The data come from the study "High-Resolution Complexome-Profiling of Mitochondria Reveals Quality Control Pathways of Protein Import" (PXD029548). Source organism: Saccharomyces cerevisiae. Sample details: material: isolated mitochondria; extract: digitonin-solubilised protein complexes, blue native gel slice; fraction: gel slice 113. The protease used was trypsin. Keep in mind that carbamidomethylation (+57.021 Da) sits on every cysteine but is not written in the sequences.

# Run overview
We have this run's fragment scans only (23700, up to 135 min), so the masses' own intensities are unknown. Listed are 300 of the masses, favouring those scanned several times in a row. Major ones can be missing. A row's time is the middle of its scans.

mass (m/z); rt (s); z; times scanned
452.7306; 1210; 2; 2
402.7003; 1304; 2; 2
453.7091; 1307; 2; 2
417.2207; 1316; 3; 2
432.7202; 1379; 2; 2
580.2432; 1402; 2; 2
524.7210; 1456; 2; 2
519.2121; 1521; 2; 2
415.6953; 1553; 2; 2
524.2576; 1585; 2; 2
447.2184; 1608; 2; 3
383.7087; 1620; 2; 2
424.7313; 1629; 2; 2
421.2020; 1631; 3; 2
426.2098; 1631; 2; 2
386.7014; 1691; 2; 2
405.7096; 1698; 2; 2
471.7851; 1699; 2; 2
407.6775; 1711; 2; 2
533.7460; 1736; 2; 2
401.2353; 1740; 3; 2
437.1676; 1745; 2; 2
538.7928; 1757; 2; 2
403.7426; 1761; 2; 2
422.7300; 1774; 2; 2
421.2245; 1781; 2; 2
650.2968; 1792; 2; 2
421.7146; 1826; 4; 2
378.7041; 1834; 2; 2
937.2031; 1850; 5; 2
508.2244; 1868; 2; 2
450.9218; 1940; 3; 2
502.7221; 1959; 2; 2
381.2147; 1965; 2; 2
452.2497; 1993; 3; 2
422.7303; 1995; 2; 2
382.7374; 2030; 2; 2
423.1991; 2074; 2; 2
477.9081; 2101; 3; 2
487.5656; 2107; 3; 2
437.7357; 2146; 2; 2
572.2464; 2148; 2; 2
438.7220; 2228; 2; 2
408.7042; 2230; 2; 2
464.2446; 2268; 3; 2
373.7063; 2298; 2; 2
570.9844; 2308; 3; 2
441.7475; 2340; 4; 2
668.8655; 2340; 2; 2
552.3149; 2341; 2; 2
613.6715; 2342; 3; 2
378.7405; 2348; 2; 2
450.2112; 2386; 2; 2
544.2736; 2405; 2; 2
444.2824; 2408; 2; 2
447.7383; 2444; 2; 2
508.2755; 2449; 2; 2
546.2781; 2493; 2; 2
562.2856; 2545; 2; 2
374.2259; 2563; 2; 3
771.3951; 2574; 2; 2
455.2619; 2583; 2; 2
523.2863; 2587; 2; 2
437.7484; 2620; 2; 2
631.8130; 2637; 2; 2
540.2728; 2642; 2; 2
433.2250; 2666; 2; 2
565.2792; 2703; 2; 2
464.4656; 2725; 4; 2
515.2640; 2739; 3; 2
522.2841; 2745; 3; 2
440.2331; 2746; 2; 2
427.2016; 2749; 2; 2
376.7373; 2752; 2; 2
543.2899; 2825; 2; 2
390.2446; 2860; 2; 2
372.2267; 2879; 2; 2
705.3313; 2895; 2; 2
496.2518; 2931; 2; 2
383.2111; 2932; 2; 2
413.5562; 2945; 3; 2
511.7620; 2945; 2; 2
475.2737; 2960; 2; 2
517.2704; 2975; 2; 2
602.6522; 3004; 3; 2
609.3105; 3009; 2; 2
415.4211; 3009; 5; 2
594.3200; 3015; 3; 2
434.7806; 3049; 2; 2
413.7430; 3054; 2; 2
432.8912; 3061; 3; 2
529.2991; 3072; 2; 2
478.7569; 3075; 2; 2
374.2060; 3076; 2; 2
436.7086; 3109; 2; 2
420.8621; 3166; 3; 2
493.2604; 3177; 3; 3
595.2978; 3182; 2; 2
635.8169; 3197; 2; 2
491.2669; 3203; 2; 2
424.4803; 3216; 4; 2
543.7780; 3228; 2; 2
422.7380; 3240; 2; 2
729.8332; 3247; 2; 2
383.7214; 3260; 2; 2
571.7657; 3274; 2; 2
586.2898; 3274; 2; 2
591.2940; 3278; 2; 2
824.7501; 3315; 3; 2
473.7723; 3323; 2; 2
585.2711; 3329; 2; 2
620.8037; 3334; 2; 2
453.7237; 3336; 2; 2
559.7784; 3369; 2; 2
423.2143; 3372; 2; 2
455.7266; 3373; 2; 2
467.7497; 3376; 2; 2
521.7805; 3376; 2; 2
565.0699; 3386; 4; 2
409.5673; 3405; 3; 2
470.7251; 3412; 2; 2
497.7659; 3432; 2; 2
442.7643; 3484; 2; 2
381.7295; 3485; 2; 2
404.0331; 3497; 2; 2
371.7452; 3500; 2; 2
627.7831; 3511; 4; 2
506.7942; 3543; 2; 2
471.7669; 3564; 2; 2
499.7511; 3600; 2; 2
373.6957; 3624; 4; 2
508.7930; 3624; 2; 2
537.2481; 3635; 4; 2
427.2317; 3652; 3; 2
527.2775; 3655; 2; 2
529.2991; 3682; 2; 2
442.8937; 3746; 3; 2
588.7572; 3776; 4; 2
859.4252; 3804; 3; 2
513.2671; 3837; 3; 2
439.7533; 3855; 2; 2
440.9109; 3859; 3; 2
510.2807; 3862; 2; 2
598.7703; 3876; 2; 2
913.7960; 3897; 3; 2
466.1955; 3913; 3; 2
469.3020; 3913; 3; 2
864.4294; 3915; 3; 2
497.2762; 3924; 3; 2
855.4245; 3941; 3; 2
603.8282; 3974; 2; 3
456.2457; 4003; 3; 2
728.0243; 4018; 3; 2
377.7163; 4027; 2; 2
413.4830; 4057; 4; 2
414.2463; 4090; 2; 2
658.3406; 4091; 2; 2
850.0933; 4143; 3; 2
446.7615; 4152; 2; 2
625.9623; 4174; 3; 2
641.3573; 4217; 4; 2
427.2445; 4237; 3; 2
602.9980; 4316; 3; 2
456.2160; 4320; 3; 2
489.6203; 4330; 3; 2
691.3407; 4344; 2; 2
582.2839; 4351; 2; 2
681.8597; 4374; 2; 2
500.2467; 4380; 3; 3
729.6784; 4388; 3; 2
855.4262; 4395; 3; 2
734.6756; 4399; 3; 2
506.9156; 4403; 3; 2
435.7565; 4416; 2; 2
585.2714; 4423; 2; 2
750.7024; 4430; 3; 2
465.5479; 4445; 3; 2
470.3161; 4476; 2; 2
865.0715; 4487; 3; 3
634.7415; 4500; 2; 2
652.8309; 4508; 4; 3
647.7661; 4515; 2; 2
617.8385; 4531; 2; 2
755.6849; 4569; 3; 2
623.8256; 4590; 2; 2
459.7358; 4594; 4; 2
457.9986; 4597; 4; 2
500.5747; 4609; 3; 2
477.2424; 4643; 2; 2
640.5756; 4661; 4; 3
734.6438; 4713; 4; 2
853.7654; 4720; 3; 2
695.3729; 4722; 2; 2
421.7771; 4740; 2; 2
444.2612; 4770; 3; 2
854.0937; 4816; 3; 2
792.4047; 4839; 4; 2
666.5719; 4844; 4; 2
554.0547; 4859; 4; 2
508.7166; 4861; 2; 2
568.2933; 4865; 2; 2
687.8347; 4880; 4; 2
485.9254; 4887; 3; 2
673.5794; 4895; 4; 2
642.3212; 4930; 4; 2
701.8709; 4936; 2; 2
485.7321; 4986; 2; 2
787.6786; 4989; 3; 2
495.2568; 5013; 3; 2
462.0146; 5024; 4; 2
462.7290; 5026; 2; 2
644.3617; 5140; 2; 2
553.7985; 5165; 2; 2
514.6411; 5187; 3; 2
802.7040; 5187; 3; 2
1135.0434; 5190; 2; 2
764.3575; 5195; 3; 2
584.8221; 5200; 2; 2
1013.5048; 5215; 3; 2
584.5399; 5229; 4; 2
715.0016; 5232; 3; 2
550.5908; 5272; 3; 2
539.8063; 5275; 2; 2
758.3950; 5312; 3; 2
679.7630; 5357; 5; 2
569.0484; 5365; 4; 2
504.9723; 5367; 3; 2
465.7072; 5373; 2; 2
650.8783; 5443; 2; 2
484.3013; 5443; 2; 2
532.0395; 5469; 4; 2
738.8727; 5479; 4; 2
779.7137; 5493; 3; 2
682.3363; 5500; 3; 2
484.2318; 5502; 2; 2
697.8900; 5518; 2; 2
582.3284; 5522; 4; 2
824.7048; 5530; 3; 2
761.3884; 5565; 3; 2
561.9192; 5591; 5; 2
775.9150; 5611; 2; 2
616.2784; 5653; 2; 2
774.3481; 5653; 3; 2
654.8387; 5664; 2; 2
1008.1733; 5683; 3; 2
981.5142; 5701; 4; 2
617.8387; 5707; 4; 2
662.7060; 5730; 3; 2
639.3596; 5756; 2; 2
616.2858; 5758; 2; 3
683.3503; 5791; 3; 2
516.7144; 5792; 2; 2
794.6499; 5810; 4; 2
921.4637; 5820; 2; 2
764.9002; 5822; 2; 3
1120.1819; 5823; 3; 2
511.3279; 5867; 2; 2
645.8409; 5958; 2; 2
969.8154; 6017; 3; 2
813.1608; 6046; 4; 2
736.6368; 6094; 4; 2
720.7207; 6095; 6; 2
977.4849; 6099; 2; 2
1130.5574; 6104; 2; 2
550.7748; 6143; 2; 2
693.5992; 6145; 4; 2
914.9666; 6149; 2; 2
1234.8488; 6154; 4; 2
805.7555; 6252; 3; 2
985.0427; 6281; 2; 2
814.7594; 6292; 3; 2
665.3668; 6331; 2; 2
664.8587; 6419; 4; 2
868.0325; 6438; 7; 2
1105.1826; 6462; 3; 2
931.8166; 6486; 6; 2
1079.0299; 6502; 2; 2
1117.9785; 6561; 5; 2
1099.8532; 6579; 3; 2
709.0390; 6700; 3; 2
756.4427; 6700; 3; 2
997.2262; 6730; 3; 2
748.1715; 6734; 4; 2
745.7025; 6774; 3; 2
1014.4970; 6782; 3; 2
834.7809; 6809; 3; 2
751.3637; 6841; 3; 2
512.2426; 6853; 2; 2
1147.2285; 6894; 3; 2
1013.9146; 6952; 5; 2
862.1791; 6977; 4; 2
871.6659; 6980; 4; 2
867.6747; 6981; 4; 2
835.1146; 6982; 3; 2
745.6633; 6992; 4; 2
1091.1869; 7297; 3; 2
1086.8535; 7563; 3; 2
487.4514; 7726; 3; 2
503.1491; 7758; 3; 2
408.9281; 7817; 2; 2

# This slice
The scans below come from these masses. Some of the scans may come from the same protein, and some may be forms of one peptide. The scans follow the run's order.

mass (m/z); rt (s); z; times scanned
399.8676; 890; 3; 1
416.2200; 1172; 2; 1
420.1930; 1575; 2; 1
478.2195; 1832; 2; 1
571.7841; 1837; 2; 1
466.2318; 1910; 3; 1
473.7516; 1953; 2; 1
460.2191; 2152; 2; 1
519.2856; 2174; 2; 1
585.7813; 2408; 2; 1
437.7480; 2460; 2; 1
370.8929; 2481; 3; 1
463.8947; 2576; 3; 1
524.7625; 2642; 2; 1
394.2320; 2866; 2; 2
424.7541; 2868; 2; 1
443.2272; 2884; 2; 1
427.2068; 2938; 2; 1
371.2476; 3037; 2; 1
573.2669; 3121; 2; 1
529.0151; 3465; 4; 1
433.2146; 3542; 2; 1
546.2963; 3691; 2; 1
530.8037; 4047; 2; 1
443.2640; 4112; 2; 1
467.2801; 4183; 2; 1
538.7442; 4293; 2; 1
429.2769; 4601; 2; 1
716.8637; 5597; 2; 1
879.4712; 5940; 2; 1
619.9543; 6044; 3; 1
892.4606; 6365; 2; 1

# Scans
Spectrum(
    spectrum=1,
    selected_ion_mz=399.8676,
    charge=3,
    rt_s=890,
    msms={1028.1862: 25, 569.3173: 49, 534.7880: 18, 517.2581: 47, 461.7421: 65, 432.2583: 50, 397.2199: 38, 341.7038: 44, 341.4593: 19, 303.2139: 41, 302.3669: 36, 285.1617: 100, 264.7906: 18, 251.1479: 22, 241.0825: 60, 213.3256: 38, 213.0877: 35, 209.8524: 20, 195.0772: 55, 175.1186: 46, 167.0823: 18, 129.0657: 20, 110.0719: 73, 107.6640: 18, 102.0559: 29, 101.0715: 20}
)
Peak labels:
* 175.1186 = y1
* 303.2139 = y2
* 432.2583 = y3
* 569.3173 = y4
* 285.1617 = y4(2+)
* 341.7038 = y5(2+)
* 397.2199 = y6-18(2+)
* 461.7421 = y7-17(2+)
* 241.0825 = b2-18
* 102.0559 = a1
* 101.0715 = Imm-Q
* 110.0719 = Imm-H
Likeliest peptide: EEQEIHEKR
Reliability: 99%

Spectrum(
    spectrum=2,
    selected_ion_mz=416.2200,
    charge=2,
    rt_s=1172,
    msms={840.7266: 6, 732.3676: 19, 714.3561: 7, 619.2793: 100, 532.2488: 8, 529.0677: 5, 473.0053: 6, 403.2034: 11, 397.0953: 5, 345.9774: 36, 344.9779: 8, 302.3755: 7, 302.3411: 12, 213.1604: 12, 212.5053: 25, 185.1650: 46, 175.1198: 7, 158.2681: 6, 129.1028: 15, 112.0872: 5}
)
Peak labels:
* 175.1198 = y1
* 403.2034 = y3
* 532.2488 = y4
* 619.2793 = y5
* 732.3676 = y6
* 213.1604 = b2
* 714.3561 = y6-18
* 185.1650 = a2
* 112.0872 = Imm-R-17
Likeliest peptide: VLSENNR
Reliability: 99%

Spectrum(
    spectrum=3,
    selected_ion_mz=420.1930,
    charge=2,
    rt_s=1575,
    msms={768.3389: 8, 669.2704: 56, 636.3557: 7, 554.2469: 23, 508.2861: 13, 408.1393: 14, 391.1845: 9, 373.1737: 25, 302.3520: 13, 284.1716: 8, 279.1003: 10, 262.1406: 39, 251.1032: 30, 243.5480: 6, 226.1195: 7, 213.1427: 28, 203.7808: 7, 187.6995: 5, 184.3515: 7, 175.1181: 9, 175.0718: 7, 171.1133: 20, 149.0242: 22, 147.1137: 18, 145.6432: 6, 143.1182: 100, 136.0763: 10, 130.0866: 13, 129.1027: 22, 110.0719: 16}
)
Peak labels:
* 147.1137 = y1
* 262.1406 = y2
* 391.1845 = y3
* 554.2469 = y4
* 669.2704 = y5
* 768.3389 = y6
* 171.1133 = b2
* 129.1027 = y1-18
* 130.0866 = y1-17
* 373.1737 = y3-18
* 143.1182 = a2
* 251.1032 = internal DY-28
* 279.1003 = internal DY
* 408.1393 = internal DYE
* 136.0763 = Imm-Y
Likeliest peptide: AVDYEDK
Reliability: 99%

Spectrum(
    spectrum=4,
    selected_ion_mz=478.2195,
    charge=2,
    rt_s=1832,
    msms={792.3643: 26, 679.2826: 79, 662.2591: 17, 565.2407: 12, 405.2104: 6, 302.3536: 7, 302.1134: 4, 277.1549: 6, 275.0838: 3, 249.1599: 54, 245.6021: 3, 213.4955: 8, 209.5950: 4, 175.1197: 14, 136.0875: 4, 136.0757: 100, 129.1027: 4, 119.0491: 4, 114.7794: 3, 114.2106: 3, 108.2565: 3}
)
Peak labels:
* 175.1197 = y1
* 405.2104 = y3
* 565.2407 = y4
* 679.2826 = y5
* 792.3643 = y6
* 277.1549 = b2
* 662.2591 = y5-17
* 249.1599 = a2
* 136.0757 = Imm-Y
Likeliest peptide: YLNCTER
Reliability: 99%

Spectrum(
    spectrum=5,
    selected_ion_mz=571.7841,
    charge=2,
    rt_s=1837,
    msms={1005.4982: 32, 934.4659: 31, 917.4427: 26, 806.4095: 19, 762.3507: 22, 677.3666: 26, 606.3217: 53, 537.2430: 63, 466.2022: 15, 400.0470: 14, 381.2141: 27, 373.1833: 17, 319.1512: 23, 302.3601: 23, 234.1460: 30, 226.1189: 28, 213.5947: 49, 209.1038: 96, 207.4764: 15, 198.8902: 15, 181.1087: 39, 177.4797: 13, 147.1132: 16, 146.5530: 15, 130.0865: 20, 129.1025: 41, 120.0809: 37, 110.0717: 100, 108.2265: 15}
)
Peak labels:
* 147.1132 = y1
* 234.1460 = y2
* 381.2141 = y3
* 606.3217 = y5
* 677.3666 = y6
* 806.4095 = y7
* 934.4659 = y8
* 1005.4982 = y9
* 209.1038 = b2
* 466.2022 = b4
* 537.2430 = b5
* 762.3507 = b7
* 129.1025 = y1-18
* 130.0865 = y1-17
* 917.4427 = y8-17
* 319.1512 = b3-18
* 181.1087 = a2
* 226.1189 = internal PQ
* 110.0717 = Imm-H
* 120.0809 = Imm-F
Likeliest peptide: HAQEAPQFSK
Reliability: 99%

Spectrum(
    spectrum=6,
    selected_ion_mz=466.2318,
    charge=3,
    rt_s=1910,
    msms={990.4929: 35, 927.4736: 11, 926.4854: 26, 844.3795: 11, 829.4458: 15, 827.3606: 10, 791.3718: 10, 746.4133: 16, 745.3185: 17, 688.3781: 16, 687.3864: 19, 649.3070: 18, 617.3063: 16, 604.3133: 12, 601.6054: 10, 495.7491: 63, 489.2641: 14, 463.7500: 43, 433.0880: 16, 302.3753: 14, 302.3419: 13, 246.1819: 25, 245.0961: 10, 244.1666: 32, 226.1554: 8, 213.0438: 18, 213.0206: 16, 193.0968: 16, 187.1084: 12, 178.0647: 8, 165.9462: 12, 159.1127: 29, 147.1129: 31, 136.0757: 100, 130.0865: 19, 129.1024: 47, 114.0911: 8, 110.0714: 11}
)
Peak labels:
* 147.1129 = y1
* 246.1819 = y2
* 489.2641 = y4
* 746.4133 = y6
* 990.4929 = y8
* 495.7491 = y8(2+)
* 649.3070 = y11(2+)
* 187.1084 = b2
* 129.1024 = y1-18
* 130.0865 = y1-17
* 829.4458 = y7-64
* 463.7500 = y8-64(2+)
* 617.3063 = y11-64(2+)
* 159.1127 = a2
* 245.0961 = internal PM[Oxidation]
* 745.3185 = internal PM[Oxidation]KENE
* 136.0757 = Imm-Y
Likeliest peptide: VSGYPM[Oxidation]KENEVK
Reliability: 99%

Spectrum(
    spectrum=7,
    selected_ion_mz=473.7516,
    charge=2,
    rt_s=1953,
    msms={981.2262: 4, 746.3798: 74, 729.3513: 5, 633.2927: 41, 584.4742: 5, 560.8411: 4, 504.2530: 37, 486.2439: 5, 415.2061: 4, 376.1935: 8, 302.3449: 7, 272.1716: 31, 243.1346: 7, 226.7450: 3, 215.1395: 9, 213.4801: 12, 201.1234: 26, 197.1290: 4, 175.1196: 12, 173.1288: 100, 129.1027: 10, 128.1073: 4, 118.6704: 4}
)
Peak labels:
* 175.1196 = y1
* 376.1935 = y3
* 504.2530 = y4
* 633.2927 = y5
* 746.3798 = y6
* 201.1234 = b2
* 486.2439 = y4-18
* 729.3513 = y6-17
* 173.1288 = a2
* 215.1395 = internal IE-28
* 243.1346 = internal IE
Likeliest peptide: SIIEQSNR
Reliability: 99%

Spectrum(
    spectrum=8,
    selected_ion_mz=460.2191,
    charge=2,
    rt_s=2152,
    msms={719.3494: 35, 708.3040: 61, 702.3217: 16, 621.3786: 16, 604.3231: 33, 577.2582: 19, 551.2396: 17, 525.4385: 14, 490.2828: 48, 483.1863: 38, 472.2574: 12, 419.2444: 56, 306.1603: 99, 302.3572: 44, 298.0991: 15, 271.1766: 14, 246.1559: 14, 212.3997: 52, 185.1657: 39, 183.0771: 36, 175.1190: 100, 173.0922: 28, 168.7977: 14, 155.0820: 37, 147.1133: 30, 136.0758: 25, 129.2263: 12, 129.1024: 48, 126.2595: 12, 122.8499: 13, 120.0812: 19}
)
Peak labels:
* 175.1190 = y1
* 306.1603 = y2
* 419.2444 = y3
* 490.2828 = y4
* 604.3231 = y5
* 719.3494 = y6
* 702.3217 = y6-17
* 183.0771 = b2-18
* 298.0991 = b3-18
* 483.1863 = b5-18
* 173.0922 = a2
Likeliest peptide: EADNAIMR
Reliability: 99%

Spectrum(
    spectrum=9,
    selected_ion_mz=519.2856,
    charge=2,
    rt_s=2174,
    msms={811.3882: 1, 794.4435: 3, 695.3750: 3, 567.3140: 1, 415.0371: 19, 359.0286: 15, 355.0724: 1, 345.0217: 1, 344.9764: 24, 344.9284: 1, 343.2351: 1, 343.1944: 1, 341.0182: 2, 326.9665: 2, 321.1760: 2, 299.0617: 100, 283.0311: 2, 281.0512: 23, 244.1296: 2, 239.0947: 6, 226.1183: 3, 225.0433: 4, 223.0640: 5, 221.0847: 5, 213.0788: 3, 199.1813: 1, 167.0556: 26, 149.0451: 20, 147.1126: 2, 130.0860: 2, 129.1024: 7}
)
Peak labels:
* 147.1126 = y1
* 321.1760 = y3
* 567.3140 = y5
* 695.3750 = y6
* 794.4435 = y7
* 244.1296 = b2
* 343.1944 = b3
* 129.1024 = y1-18
* 130.0860 = y1-17
* 226.1183 = b2-18
Likeliest peptide: DKVQFVSSK
Reliability: 90%

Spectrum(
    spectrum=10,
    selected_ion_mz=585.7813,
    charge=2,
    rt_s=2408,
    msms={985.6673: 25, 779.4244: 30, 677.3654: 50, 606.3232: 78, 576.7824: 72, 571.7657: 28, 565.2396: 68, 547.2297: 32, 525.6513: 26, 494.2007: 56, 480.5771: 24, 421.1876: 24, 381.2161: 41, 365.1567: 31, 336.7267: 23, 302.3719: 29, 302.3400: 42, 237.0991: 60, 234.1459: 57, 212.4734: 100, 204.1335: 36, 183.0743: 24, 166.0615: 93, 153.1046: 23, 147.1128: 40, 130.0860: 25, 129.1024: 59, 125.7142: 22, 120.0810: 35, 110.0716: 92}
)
Relative to scan 5, this peptide measures about 27.99 Da heavier. Shared peaks include scan 5's y1, y2, y3, y5 and y6. Moved by the same mass: that scan's b2 to 237.0991, b4 to 494.2007, b5 to 565.2396.
Peak labels:
* 147.1128 = y1
* 234.1459 = y2
* 381.2161 = y3
* 606.3232 = y5
* 677.3654 = y6
* 166.0615 = b1
* 237.0991 = b2
* 365.1567 = b3
* 494.2007 = b4
* 565.2396 = b5
* 129.1024 = y1-18
* 130.0860 = y1-17
* 547.2297 = b5-18
* 576.7824 = precursor-18(2+)
* 110.0716 = Imm-H
* 120.0810 = Imm-F
Likeliest peptide: [Formyl]-HAQEAPQFSK
Reliability: 90%

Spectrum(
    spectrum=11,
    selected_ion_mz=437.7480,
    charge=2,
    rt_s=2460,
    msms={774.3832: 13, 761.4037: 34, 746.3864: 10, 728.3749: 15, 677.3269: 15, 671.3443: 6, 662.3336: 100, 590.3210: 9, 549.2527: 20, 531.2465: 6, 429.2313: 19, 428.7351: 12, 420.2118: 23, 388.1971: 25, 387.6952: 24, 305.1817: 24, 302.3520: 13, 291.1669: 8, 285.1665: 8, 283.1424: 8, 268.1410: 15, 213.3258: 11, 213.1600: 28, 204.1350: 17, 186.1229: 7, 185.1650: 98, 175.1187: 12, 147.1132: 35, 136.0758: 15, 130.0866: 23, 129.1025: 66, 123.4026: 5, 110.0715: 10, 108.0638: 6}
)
Peak labels:
* 147.1132 = y1
* 305.1817 = y3
* 420.2118 = y4
* 549.2527 = y5
* 662.3336 = y6
* 761.4037 = y7
* 213.1600 = b2
* 728.3749 = b7
* 129.1025 = y1-18
* 130.0866 = y1-17
* 531.2465 = y5-18
* 185.1650 = a2
* 429.2313 = precursor-17(2+)
Likeliest peptide: IVLEDGTK
Reliability: 99%

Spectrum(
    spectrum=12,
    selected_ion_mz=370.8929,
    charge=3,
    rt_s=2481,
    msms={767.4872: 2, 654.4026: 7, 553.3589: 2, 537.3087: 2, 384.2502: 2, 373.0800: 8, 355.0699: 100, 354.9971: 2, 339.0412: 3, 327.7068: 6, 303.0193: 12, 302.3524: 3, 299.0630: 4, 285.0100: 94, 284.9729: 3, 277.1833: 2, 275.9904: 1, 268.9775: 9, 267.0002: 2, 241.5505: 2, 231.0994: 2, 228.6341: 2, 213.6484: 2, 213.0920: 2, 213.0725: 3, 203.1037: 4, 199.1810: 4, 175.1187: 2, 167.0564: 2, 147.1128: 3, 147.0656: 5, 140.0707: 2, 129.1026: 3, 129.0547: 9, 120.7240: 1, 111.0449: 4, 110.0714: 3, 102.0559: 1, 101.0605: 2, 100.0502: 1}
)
Peak labels:
* 175.1187 = y1
* 553.3589 = y4
* 277.1833 = y4(2+)
* 654.4026 = y5
* 327.7068 = y5(2+)
* 767.4872 = y6
* 384.2502 = y6(2+)
* 231.0994 = b2
* 203.1037 = a2
* 102.0559 = Imm-E
* 110.0714 = Imm-H
Likeliest peptide: TELITHLKR
Reliability: 90%

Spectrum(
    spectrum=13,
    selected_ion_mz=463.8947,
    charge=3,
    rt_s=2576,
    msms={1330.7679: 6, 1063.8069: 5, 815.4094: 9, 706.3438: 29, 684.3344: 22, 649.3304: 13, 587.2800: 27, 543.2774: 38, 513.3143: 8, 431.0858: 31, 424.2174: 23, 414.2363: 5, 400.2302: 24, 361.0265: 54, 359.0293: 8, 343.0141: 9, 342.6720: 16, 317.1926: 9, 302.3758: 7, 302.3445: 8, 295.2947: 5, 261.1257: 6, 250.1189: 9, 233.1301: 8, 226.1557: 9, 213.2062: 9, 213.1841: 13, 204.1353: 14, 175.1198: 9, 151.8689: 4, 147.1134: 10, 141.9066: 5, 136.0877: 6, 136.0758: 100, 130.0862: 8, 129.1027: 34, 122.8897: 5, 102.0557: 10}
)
Peak labels:
* 147.1134 = y1
* 204.1353 = y2
* 424.2174 = y4
* 587.2800 = y5
* 684.3344 = y6
* 342.6720 = y6(2+)
* 226.1557 = b2
* 414.2363 = b4
* 543.2774 = b5
* 706.3438 = b6
* 129.1027 = y1-18
* 130.0862 = y1-17
* 233.1301 = internal YP-28
* 261.1257 = internal YP
* 102.0557 = Imm-E
* 136.0758 = Imm-Y
Likeliest peptide: KPTSEYPYGYGK
Reliability: 99%

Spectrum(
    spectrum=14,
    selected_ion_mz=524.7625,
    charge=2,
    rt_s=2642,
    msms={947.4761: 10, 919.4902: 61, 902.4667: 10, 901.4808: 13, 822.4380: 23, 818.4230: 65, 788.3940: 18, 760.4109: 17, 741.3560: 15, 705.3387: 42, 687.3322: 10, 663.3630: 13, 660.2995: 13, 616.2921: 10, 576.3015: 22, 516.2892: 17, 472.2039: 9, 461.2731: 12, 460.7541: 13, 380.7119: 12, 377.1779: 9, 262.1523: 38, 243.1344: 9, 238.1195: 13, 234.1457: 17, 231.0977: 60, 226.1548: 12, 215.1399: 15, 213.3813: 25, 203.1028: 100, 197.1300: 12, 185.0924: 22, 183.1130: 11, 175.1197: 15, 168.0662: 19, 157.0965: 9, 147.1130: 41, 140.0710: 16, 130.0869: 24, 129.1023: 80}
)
Peak labels:
* 147.1130 = y1
* 234.1457 = y2
* 461.2731 = y4
* 576.3015 = y5
* 705.3387 = y6
* 818.4230 = y7
* 947.4761 = y8
* 231.0977 = b2
* 129.1023 = y1-18
* 130.0869 = y1-17
* 687.3322 = y6-18
* 203.1028 = a2
* 215.1399 = internal EL-28
* 243.1344 = internal EL
* 472.2039 = internal LEDN
Likeliest peptide: TELEDNLSK
Reliability: 99%

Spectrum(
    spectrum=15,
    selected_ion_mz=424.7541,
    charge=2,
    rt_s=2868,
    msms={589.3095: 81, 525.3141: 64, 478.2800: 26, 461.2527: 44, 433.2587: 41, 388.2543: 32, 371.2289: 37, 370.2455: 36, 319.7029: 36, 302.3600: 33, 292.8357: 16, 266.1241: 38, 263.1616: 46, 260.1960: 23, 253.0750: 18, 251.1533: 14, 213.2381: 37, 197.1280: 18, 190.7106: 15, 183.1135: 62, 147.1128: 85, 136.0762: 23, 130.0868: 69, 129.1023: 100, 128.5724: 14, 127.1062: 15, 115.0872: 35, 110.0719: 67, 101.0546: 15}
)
Peak labels:
* 147.1128 = y1
* 260.1960 = y2
* 388.2543 = y3
* 525.3141 = y4
* 263.1616 = y4(2+)
* 319.7029 = y5(2+)
* 461.2527 = b4
* 589.3095 = b5
* 129.1023 = y1-18
* 130.0868 = y1-17
* 370.2455 = y3-18
* 371.2289 = y3-17
* 183.1135 = a2
* 433.2587 = a4
* 266.1241 = internal HQ
* 478.2800 = internal VLHQ
* 110.0719 = Imm-H
Likeliest peptide: [Gln->pyro-Glu]-QVLHQIK
Reliability: 99%

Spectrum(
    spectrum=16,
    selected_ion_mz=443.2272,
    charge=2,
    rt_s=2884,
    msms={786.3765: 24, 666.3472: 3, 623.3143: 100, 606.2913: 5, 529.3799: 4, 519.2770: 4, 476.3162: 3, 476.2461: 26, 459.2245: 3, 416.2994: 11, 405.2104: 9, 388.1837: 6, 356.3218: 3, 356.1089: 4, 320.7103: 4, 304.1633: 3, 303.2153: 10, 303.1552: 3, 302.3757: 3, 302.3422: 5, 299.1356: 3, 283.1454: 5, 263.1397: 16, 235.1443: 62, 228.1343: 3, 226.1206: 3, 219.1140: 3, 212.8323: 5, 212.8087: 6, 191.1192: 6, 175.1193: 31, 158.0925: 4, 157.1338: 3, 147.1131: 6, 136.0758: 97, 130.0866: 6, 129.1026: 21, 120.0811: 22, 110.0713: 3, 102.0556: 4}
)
Peak labels:
* 175.1193 = y1
* 304.1633 = y2
* 405.2104 = y3
* 476.2461 = y4
* 623.3143 = y5
* 786.3765 = y6
* 263.1397 = b2
* 158.0925 = y1-17
* 388.1837 = y3-17
* 459.2245 = y4-17
* 606.2913 = y5-17
* 303.1552 = y5-18(2+)
* 235.1443 = a2
* 191.1192 = internal FA-28
* 219.1140 = internal FA
* 102.0556 = Imm-E
* 120.0811 = Imm-F
* 136.0758 = Imm-Y
Likeliest peptide: VYFATER
Reliability: 99%

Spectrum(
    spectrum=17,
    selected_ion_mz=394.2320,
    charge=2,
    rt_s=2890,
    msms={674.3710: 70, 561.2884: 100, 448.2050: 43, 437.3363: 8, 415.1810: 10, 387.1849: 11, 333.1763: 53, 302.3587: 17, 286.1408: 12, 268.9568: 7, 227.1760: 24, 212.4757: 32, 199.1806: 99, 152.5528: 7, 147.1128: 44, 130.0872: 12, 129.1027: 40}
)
Peak labels:
* 147.1128 = y1
* 333.1763 = y3
* 448.2050 = y4
* 561.2884 = y5
* 674.3710 = y6
* 227.1760 = b2
* 129.1027 = y1-18
* 130.0872 = y1-17
* 199.1806 = a2
* 286.1408 = internal LDG
* 415.1810 = internal LDGE
Likeliest peptide: ILLDGEK
Reliability: 99%

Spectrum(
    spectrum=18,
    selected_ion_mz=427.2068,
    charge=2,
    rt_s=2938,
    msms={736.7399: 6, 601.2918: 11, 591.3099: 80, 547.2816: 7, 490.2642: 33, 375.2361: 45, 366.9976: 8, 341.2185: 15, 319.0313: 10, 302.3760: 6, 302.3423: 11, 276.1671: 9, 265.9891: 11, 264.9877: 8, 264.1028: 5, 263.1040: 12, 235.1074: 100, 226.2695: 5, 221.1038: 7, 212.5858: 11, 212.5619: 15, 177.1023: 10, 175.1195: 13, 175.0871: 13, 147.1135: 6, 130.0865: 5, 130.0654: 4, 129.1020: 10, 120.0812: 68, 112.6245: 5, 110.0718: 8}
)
Peak labels:
* 175.1195 = y1
* 276.1671 = y2
* 375.2361 = y3
* 490.2642 = y4
* 591.3099 = y5
* 263.1040 = b2
* 235.1074 = a2
* 120.0812 = Imm-F
Likeliest peptide: DFTDVTR
Reliability: 99%

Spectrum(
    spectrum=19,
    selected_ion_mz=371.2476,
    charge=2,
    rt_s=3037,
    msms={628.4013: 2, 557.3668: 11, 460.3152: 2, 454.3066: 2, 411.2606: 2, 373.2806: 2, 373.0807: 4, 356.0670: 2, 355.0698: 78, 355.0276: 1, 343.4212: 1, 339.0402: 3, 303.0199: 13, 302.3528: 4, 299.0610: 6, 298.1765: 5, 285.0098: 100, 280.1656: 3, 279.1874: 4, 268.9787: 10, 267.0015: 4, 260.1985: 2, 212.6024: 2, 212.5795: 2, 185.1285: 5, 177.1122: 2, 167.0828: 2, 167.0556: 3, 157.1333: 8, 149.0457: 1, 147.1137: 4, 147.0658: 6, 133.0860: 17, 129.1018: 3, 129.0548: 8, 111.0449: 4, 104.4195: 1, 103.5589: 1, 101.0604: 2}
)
Peak labels:
* 147.1137 = y1
* 260.1985 = y2
* 373.2806 = y3
* 460.3152 = y4
* 557.3668 = y5
* 279.1874 = y5(2+)
* 628.4013 = y6
* 185.1285 = b2
* 129.1018 = y1-18
* 157.1333 = a2
Likeliest peptide: IAPSLIK
Reliability: 90%

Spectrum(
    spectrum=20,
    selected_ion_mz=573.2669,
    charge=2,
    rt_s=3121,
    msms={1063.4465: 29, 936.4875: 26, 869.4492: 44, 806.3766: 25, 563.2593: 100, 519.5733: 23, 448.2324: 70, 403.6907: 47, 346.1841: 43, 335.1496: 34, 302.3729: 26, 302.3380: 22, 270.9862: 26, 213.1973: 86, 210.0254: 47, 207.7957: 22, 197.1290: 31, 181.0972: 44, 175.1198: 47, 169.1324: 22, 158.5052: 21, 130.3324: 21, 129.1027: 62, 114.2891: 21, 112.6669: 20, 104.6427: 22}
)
Peak labels:
* 175.1198 = y1
* 335.1496 = y2
* 448.2324 = y3
* 563.2593 = y4
* 346.1841 = y5(2+)
* 806.3766 = y6
* 403.6907 = y6(2+)
* 197.1290 = a2
Likeliest peptide: [Gln->pyro-Glu]-QLDDKDICR
Reliability: 99%

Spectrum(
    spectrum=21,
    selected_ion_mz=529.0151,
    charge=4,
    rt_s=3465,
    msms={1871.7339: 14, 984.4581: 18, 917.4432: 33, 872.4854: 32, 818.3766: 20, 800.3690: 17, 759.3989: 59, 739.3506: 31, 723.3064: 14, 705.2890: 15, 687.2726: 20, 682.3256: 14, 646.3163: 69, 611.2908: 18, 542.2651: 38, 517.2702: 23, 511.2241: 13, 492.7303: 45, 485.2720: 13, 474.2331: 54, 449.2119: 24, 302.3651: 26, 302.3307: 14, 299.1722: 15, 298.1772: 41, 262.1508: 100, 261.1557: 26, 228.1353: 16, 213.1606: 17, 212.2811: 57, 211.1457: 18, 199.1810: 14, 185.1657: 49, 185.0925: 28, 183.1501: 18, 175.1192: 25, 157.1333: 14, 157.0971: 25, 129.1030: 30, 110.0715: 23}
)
Peak labels:
* 175.1192 = y1
* 262.1508 = y2
* 474.2331 = y4
* 611.2908 = y5
* 682.3256 = y6
* 739.3506 = y7
* 449.2119 = y9(2+)
* 984.4581 = y10
* 492.7303 = y10(2+)
* 542.2651 = y11(2+)
* 705.2890 = b6
* 818.3766 = b7
* 917.4432 = b8
* 687.2726 = b6-18
* 800.3690 = b7-18
* 185.1657 = internal IV-28
* 213.1606 = internal IV
* 110.0715 = Imm-H
Likeliest peptide: EKGCETIVLVSSAGAHPDSR
Reliability: 99%
Probably co-isolated: SPLLEVQDR, charge 2, m/z 528.79; its peaks: b2 185.0925, b3 298.1772, y5 646.3163, y6 759.3989, y7 872.4854

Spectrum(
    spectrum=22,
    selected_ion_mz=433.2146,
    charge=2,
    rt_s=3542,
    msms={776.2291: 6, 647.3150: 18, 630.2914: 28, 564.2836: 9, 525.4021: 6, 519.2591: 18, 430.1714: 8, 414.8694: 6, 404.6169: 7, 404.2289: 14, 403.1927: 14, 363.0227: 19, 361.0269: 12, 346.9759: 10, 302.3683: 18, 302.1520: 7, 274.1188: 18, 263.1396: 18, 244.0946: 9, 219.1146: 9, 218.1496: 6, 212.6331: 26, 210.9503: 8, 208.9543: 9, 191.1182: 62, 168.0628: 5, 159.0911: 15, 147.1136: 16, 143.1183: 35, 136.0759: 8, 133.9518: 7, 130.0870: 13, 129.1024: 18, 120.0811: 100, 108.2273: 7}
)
Peak labels:
* 147.1136 = y1
* 218.1496 = y2
* 404.2289 = y3
* 519.2591 = y4
* 647.3150 = y5
* 219.1146 = b2
* 129.1024 = y1-18
* 130.0870 = y1-17
* 630.2914 = y5-17
* 191.1182 = a2
* 244.0946 = internal QD
* 430.1714 = internal QDW
* 120.0811 = Imm-F
* 159.0911 = Imm-W
Likeliest peptide: AFQDWAK
Reliability: 99%

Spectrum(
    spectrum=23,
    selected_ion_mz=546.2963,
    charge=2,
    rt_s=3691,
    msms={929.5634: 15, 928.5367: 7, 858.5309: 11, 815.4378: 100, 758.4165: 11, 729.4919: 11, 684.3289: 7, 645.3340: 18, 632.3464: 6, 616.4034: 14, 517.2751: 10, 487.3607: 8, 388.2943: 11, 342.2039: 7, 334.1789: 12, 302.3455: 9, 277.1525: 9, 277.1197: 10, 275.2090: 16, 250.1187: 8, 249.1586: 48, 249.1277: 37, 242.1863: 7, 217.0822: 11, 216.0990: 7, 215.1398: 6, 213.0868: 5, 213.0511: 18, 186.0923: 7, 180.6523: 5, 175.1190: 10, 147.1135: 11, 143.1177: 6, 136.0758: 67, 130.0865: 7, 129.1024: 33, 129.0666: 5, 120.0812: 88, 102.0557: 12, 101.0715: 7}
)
Peak labels:
* 175.1190 = y1
* 517.2751 = y4
* 645.3340 = y5
* 758.4165 = y6
* 815.4378 = y7
* 277.1525 = b2
* 334.1789 = b3
* 249.1586 = a2
* 101.0715 = Imm-Q
* 102.0557 = Imm-E
* 136.0758 = Imm-Y
Likeliest peptide: YLGLQENVR
Reliability: 99%

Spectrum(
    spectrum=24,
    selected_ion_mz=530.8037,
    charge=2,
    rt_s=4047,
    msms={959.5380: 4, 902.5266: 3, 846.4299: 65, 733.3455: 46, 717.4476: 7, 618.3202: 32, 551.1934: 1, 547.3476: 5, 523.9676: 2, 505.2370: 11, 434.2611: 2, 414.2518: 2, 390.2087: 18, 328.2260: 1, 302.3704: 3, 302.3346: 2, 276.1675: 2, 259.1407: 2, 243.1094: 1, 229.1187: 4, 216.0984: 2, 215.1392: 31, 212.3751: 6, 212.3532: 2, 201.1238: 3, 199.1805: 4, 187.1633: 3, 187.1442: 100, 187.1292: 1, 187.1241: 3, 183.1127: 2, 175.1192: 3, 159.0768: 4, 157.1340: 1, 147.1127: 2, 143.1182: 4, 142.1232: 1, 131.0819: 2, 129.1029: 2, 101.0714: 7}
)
Peak labels:
* 147.1127 = y1
* 434.2611 = y4
* 547.3476 = y5
* 717.4476 = y7
* 902.5266 = y9
* 959.5380 = y10
* 159.0768 = b2
* 216.0984 = b3
* 129.1029 = y1-18
* 414.2518 = y8-18(2+)
* 131.0819 = a2
* 101.0714 = Imm-Q
Likeliest peptide: TGGQGILSSLK
Reliability: 90%
Probably co-isolated: TLLDIDNTR, charge 2, m/z 530.79; its peaks: y1 175.1192, b2 215.1392, y2 276.1675, b3 328.2260, y3 390.2087, y4 505.2370, y5 618.3202, y6 733.3455, y7 846.4299

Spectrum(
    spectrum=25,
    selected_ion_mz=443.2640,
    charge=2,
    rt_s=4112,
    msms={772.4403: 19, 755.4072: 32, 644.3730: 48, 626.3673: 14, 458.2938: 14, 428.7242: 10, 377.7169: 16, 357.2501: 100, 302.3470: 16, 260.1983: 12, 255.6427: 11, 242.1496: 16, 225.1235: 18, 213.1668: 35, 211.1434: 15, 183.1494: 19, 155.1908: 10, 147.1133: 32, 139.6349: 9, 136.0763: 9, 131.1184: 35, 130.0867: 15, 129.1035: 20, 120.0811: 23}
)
Peak labels:
* 147.1133 = y1
* 260.1983 = y2
* 357.2501 = y3
* 458.2938 = y4
* 644.3730 = y5
* 772.4403 = y6
* 242.1496 = b2
* 129.1035 = y1-18
* 130.0867 = y1-17
* 626.3673 = y5-18
* 755.4072 = y6-17
* 377.7169 = y6-18(2+)
* 225.1235 = b2-17
* 183.1494 = internal PI-28
* 211.1434 = internal PI
Likeliest peptide: IQWTPIK
Reliability: 99%

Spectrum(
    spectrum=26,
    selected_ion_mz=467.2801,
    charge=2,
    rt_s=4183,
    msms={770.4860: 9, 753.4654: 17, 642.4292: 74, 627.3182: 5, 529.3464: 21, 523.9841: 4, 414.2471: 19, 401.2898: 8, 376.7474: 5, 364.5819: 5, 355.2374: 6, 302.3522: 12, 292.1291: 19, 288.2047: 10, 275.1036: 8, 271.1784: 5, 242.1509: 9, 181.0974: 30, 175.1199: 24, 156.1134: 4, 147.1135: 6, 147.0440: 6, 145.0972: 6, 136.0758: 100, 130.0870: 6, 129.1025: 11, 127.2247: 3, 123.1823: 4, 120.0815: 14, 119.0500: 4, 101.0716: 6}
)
Peak labels:
* 175.1199 = y1
* 288.2047 = y2
* 401.2898 = y3
* 529.3464 = y4
* 642.4292 = y5
* 770.4860 = y6
* 292.1291 = b2
* 271.1784 = y2-17
* 753.4654 = y6-17
* 275.1036 = b2-17
* 242.1509 = internal QL
* 355.2374 = internal LQI
* 101.0716 = Imm-Q
* 136.0758 = Imm-Y
Likeliest peptide: YQLQIIR
Reliability: 99%

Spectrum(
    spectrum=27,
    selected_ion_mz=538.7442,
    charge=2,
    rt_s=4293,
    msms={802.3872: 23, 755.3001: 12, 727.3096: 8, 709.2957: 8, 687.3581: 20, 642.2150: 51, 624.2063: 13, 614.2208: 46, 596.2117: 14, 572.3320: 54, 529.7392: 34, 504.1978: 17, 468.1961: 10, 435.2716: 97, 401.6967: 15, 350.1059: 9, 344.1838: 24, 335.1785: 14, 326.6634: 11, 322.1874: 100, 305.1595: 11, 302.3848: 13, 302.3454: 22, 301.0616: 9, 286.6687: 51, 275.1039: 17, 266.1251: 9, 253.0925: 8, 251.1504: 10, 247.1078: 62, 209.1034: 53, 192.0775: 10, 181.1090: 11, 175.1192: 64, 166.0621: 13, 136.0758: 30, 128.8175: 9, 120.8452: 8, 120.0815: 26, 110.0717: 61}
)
Peak labels:
* 175.1192 = y1
* 322.1874 = y2
* 435.2716 = y3
* 572.3320 = y4
* 286.6687 = y4(2+)
* 687.3581 = y5
* 344.1838 = y5(2+)
* 802.3872 = y6
* 401.6967 = y6(2+)
* 275.1039 = b2
* 642.2150 = b5
* 755.3001 = b6
* 305.1595 = y2-17
* 335.1785 = y5-18(2+)
* 624.2063 = b5-18
* 247.1078 = a2
* 614.2208 = a5
* 727.3096 = a6
* 529.7392 = precursor-18(2+)
* 251.1504 = internal HL
* 253.0925 = internal DH
* 110.0717 = Imm-H
* 120.0815 = Imm-F
* 136.0758 = Imm-Y
Likeliest peptide: [Gln->pyro-Glu]-QYDDHLFR
Reliability: 99%

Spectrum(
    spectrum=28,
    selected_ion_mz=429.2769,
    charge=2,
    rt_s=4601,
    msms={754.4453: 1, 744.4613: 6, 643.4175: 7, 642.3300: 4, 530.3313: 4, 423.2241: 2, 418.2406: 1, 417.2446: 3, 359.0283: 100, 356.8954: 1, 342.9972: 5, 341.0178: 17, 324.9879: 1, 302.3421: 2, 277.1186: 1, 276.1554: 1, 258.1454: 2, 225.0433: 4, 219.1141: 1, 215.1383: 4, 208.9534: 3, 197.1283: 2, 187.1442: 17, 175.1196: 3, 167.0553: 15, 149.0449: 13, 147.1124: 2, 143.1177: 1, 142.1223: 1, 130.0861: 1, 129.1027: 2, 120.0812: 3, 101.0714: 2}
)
Peak labels:
* 175.1196 = y1
* 417.2446 = y3
* 530.3313 = y4
* 643.4175 = y5
* 744.4613 = y6
* 215.1383 = b2
* 197.1283 = b2-18
* 187.1442 = a2
Likeliest peptide: ITLLLER
Reliability: 98%

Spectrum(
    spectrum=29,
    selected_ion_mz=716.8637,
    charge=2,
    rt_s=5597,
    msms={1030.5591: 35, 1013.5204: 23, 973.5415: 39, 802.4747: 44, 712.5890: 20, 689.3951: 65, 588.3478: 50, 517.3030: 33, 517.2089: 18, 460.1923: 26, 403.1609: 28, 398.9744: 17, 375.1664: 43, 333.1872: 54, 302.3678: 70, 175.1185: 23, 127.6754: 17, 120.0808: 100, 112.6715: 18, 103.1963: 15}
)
Peak labels:
* 175.1185 = y1
* 333.1872 = y3
* 517.3030 = y5
* 588.3478 = y6
* 689.3951 = y7
* 802.4747 = y8
* 973.5415 = y10
* 1030.5591 = y11
* 403.1609 = b4
* 517.2089 = b6
* 1013.5204 = y11-17
* 375.1664 = a4
* 120.0808 = Imm-F
Likeliest peptide: [Gln->pyro-Glu]-QSGFGGNLTAALGTR
Reliability: 99%

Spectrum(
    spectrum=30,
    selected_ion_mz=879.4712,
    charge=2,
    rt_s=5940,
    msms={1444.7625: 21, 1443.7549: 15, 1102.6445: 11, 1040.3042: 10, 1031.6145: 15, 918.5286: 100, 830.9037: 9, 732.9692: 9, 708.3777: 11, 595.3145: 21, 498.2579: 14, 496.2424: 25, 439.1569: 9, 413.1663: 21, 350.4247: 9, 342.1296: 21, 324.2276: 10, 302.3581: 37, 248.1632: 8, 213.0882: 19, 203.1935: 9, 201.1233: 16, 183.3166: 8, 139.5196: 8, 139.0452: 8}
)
Peak labels:
* 496.2424 = y4
* 595.3145 = y5
* 918.5286 = y8
* 1031.6145 = y9
* 1102.6445 = y10
* 1443.7549 = y13
* 201.1233 = b2
* 213.0882 = internal PD
* 324.2276 = internal LPI
* 342.1296 = internal PDE
* 413.1663 = internal PDEA
* 1444.7625 = y13 isotope
Likeliest peptide: LSNPDEALPILVEGYK
Reliability: 90%

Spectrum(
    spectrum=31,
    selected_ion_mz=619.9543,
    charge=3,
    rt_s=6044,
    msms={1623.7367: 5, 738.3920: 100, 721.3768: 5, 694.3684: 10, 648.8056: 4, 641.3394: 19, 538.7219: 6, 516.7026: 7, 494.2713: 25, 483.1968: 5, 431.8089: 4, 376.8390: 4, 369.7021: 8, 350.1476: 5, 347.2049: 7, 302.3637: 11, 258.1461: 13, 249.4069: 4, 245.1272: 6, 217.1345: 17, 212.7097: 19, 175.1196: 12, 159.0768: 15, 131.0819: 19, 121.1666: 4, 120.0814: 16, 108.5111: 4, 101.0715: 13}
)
Peak labels: no assignments
Likeliest peptide: none found

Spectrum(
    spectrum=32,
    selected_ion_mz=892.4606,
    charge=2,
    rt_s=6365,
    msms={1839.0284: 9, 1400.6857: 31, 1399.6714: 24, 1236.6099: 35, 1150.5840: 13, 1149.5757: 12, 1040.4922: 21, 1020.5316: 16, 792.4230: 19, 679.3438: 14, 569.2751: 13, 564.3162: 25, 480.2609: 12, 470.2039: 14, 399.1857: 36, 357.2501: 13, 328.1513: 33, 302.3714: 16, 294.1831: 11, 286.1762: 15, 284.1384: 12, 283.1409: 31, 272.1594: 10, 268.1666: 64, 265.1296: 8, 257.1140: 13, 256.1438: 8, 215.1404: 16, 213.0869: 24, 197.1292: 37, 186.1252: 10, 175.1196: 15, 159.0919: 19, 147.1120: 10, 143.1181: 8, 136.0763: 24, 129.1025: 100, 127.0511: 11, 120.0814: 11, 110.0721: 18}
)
Peak labels:
* 175.1196 = y1
* 564.3162 = y4
* 679.3438 = y5
* 792.4230 = y6
* 1020.5316 = y8
* 1149.5757 = y9
* 1236.6099 = y10
* 1399.6714 = y11
* 215.1404 = b2
* 286.1762 = b3
* 197.1292 = b2-18
* 268.1666 = b3-18
* 272.1594 = internal TAV
* 120.0814 = Imm-F
* 136.0763 = Imm-Y
* 1150.5840 = y9 isotope
* 1400.6857 = y11 isotope
Likeliest peptide: LTAVYSEEVLDFIER
Reliability: 99%

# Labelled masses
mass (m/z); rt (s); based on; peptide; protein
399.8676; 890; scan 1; EEQEIHEKR; TCD1
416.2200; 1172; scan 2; VLSENNR; ATP5
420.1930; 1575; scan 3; AVDYEDK; VTC4
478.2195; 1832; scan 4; YLNCTER; AEP1
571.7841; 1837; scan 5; HAQEAPQFSK; FMP52
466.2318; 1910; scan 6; VSGYPM[Oxidation]KENEVK; TCD1
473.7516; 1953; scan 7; SIIEQSNR; MVP1
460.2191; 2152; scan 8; EADNAIMR; MRPL16
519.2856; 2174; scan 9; DKVQFVSSK; FMP52
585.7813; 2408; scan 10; [Formyl]-HAQEAPQFSK; FMP52
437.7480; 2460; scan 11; IVLEDGTK; FKS1
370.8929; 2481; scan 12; TELITHLKR; MYO5
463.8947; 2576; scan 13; KPTSEYPYGYGK; MMT2
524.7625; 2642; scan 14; TELEDNLSK; VTC4
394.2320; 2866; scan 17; ILLDGEK; TCD1
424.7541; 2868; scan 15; [Gln->pyro-Glu]-QVLHQIK; MYO5
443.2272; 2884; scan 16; VYFATER; VTC4
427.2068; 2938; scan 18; DFTDVTR; PSG1
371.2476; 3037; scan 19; IAPSLIK; AEP1
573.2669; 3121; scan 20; [Gln->pyro-Glu]-QLDDKDICR; VTC4
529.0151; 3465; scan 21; EKGCETIVLVSSAGAHPDSR; FMP52
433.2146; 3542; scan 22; AFQDWAK; MVP1
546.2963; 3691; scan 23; YLGLQENVR; MYO5 (or a close relative)
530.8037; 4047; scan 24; TGGQGILSSLK; MMT2
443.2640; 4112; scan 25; IQWTPIK; MYO5
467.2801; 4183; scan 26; YQLQIIR; AEP1
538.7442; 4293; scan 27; [Gln->pyro-Glu]-QYDDHLFR; TCD1
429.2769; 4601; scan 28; ITLLLER; MVP1 (or a close relative)
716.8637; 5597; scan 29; [Gln->pyro-Glu]-QSGFGGNLTAALGTR; FMP52
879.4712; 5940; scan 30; LSNPDEALPILVEGYK; SAM35
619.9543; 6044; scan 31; no label; -
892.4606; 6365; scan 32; LTAVYSEEVLDFIER; TCD1

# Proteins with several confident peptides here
- Scans 1, 6, 17, 27 and 32: 5 peptides of tRNA threonylcarbamoyladenosine dehydratase 1 (TCD1, P38756). These scans cover residues 47-54, 301-312 and 390-420 of its 429 residues.
- Scans 3, 14, 16 and 20: 4 peptides of Vacuolar transporter chaperone complex subunit 4 (VTC4, P47075). These scans cover residues 27-35, 411-419, 623-629 and 690-696 of its 721 residues.
- Scans 4, 19 and 26: 3 peptides of ATPase expression protein 1, mitochondrial (AEP1, P32493). These scans cover residues 83-89, 470-476 and 507-513 of its 518 residues.
- Scans 5, 9, 10, 21 and 29: 4 peptides of Protein FMP52, mitochondrial (FMP52, P40008). These scans cover residues 19-28, 103-122, 161-175 and 209-217 of its 231 residues.
- Scans 7, 22 and 28: 3 peptides of Sorting nexin MVP1 (MVP1, P40959). These scans cover residues 299-305, 445-452 and 477-483 of its 511 residues. 1 of the peptides could also come from a close relative.
- Scans 12, 15, 23 and 25: 4 peptides of Myosin-5 (MYO5, Q04439). These scans cover residues 454-460, 621-636 and 900-908 of its 1219 residues. 1 of the peptides could also come from a close relative.
- Scans 13 and 24: 2 peptides of Mitochondrial metal transporter 2 (MMT2, Q08970). These scans cover residues 186-197 and 338-348 of its 484 residues.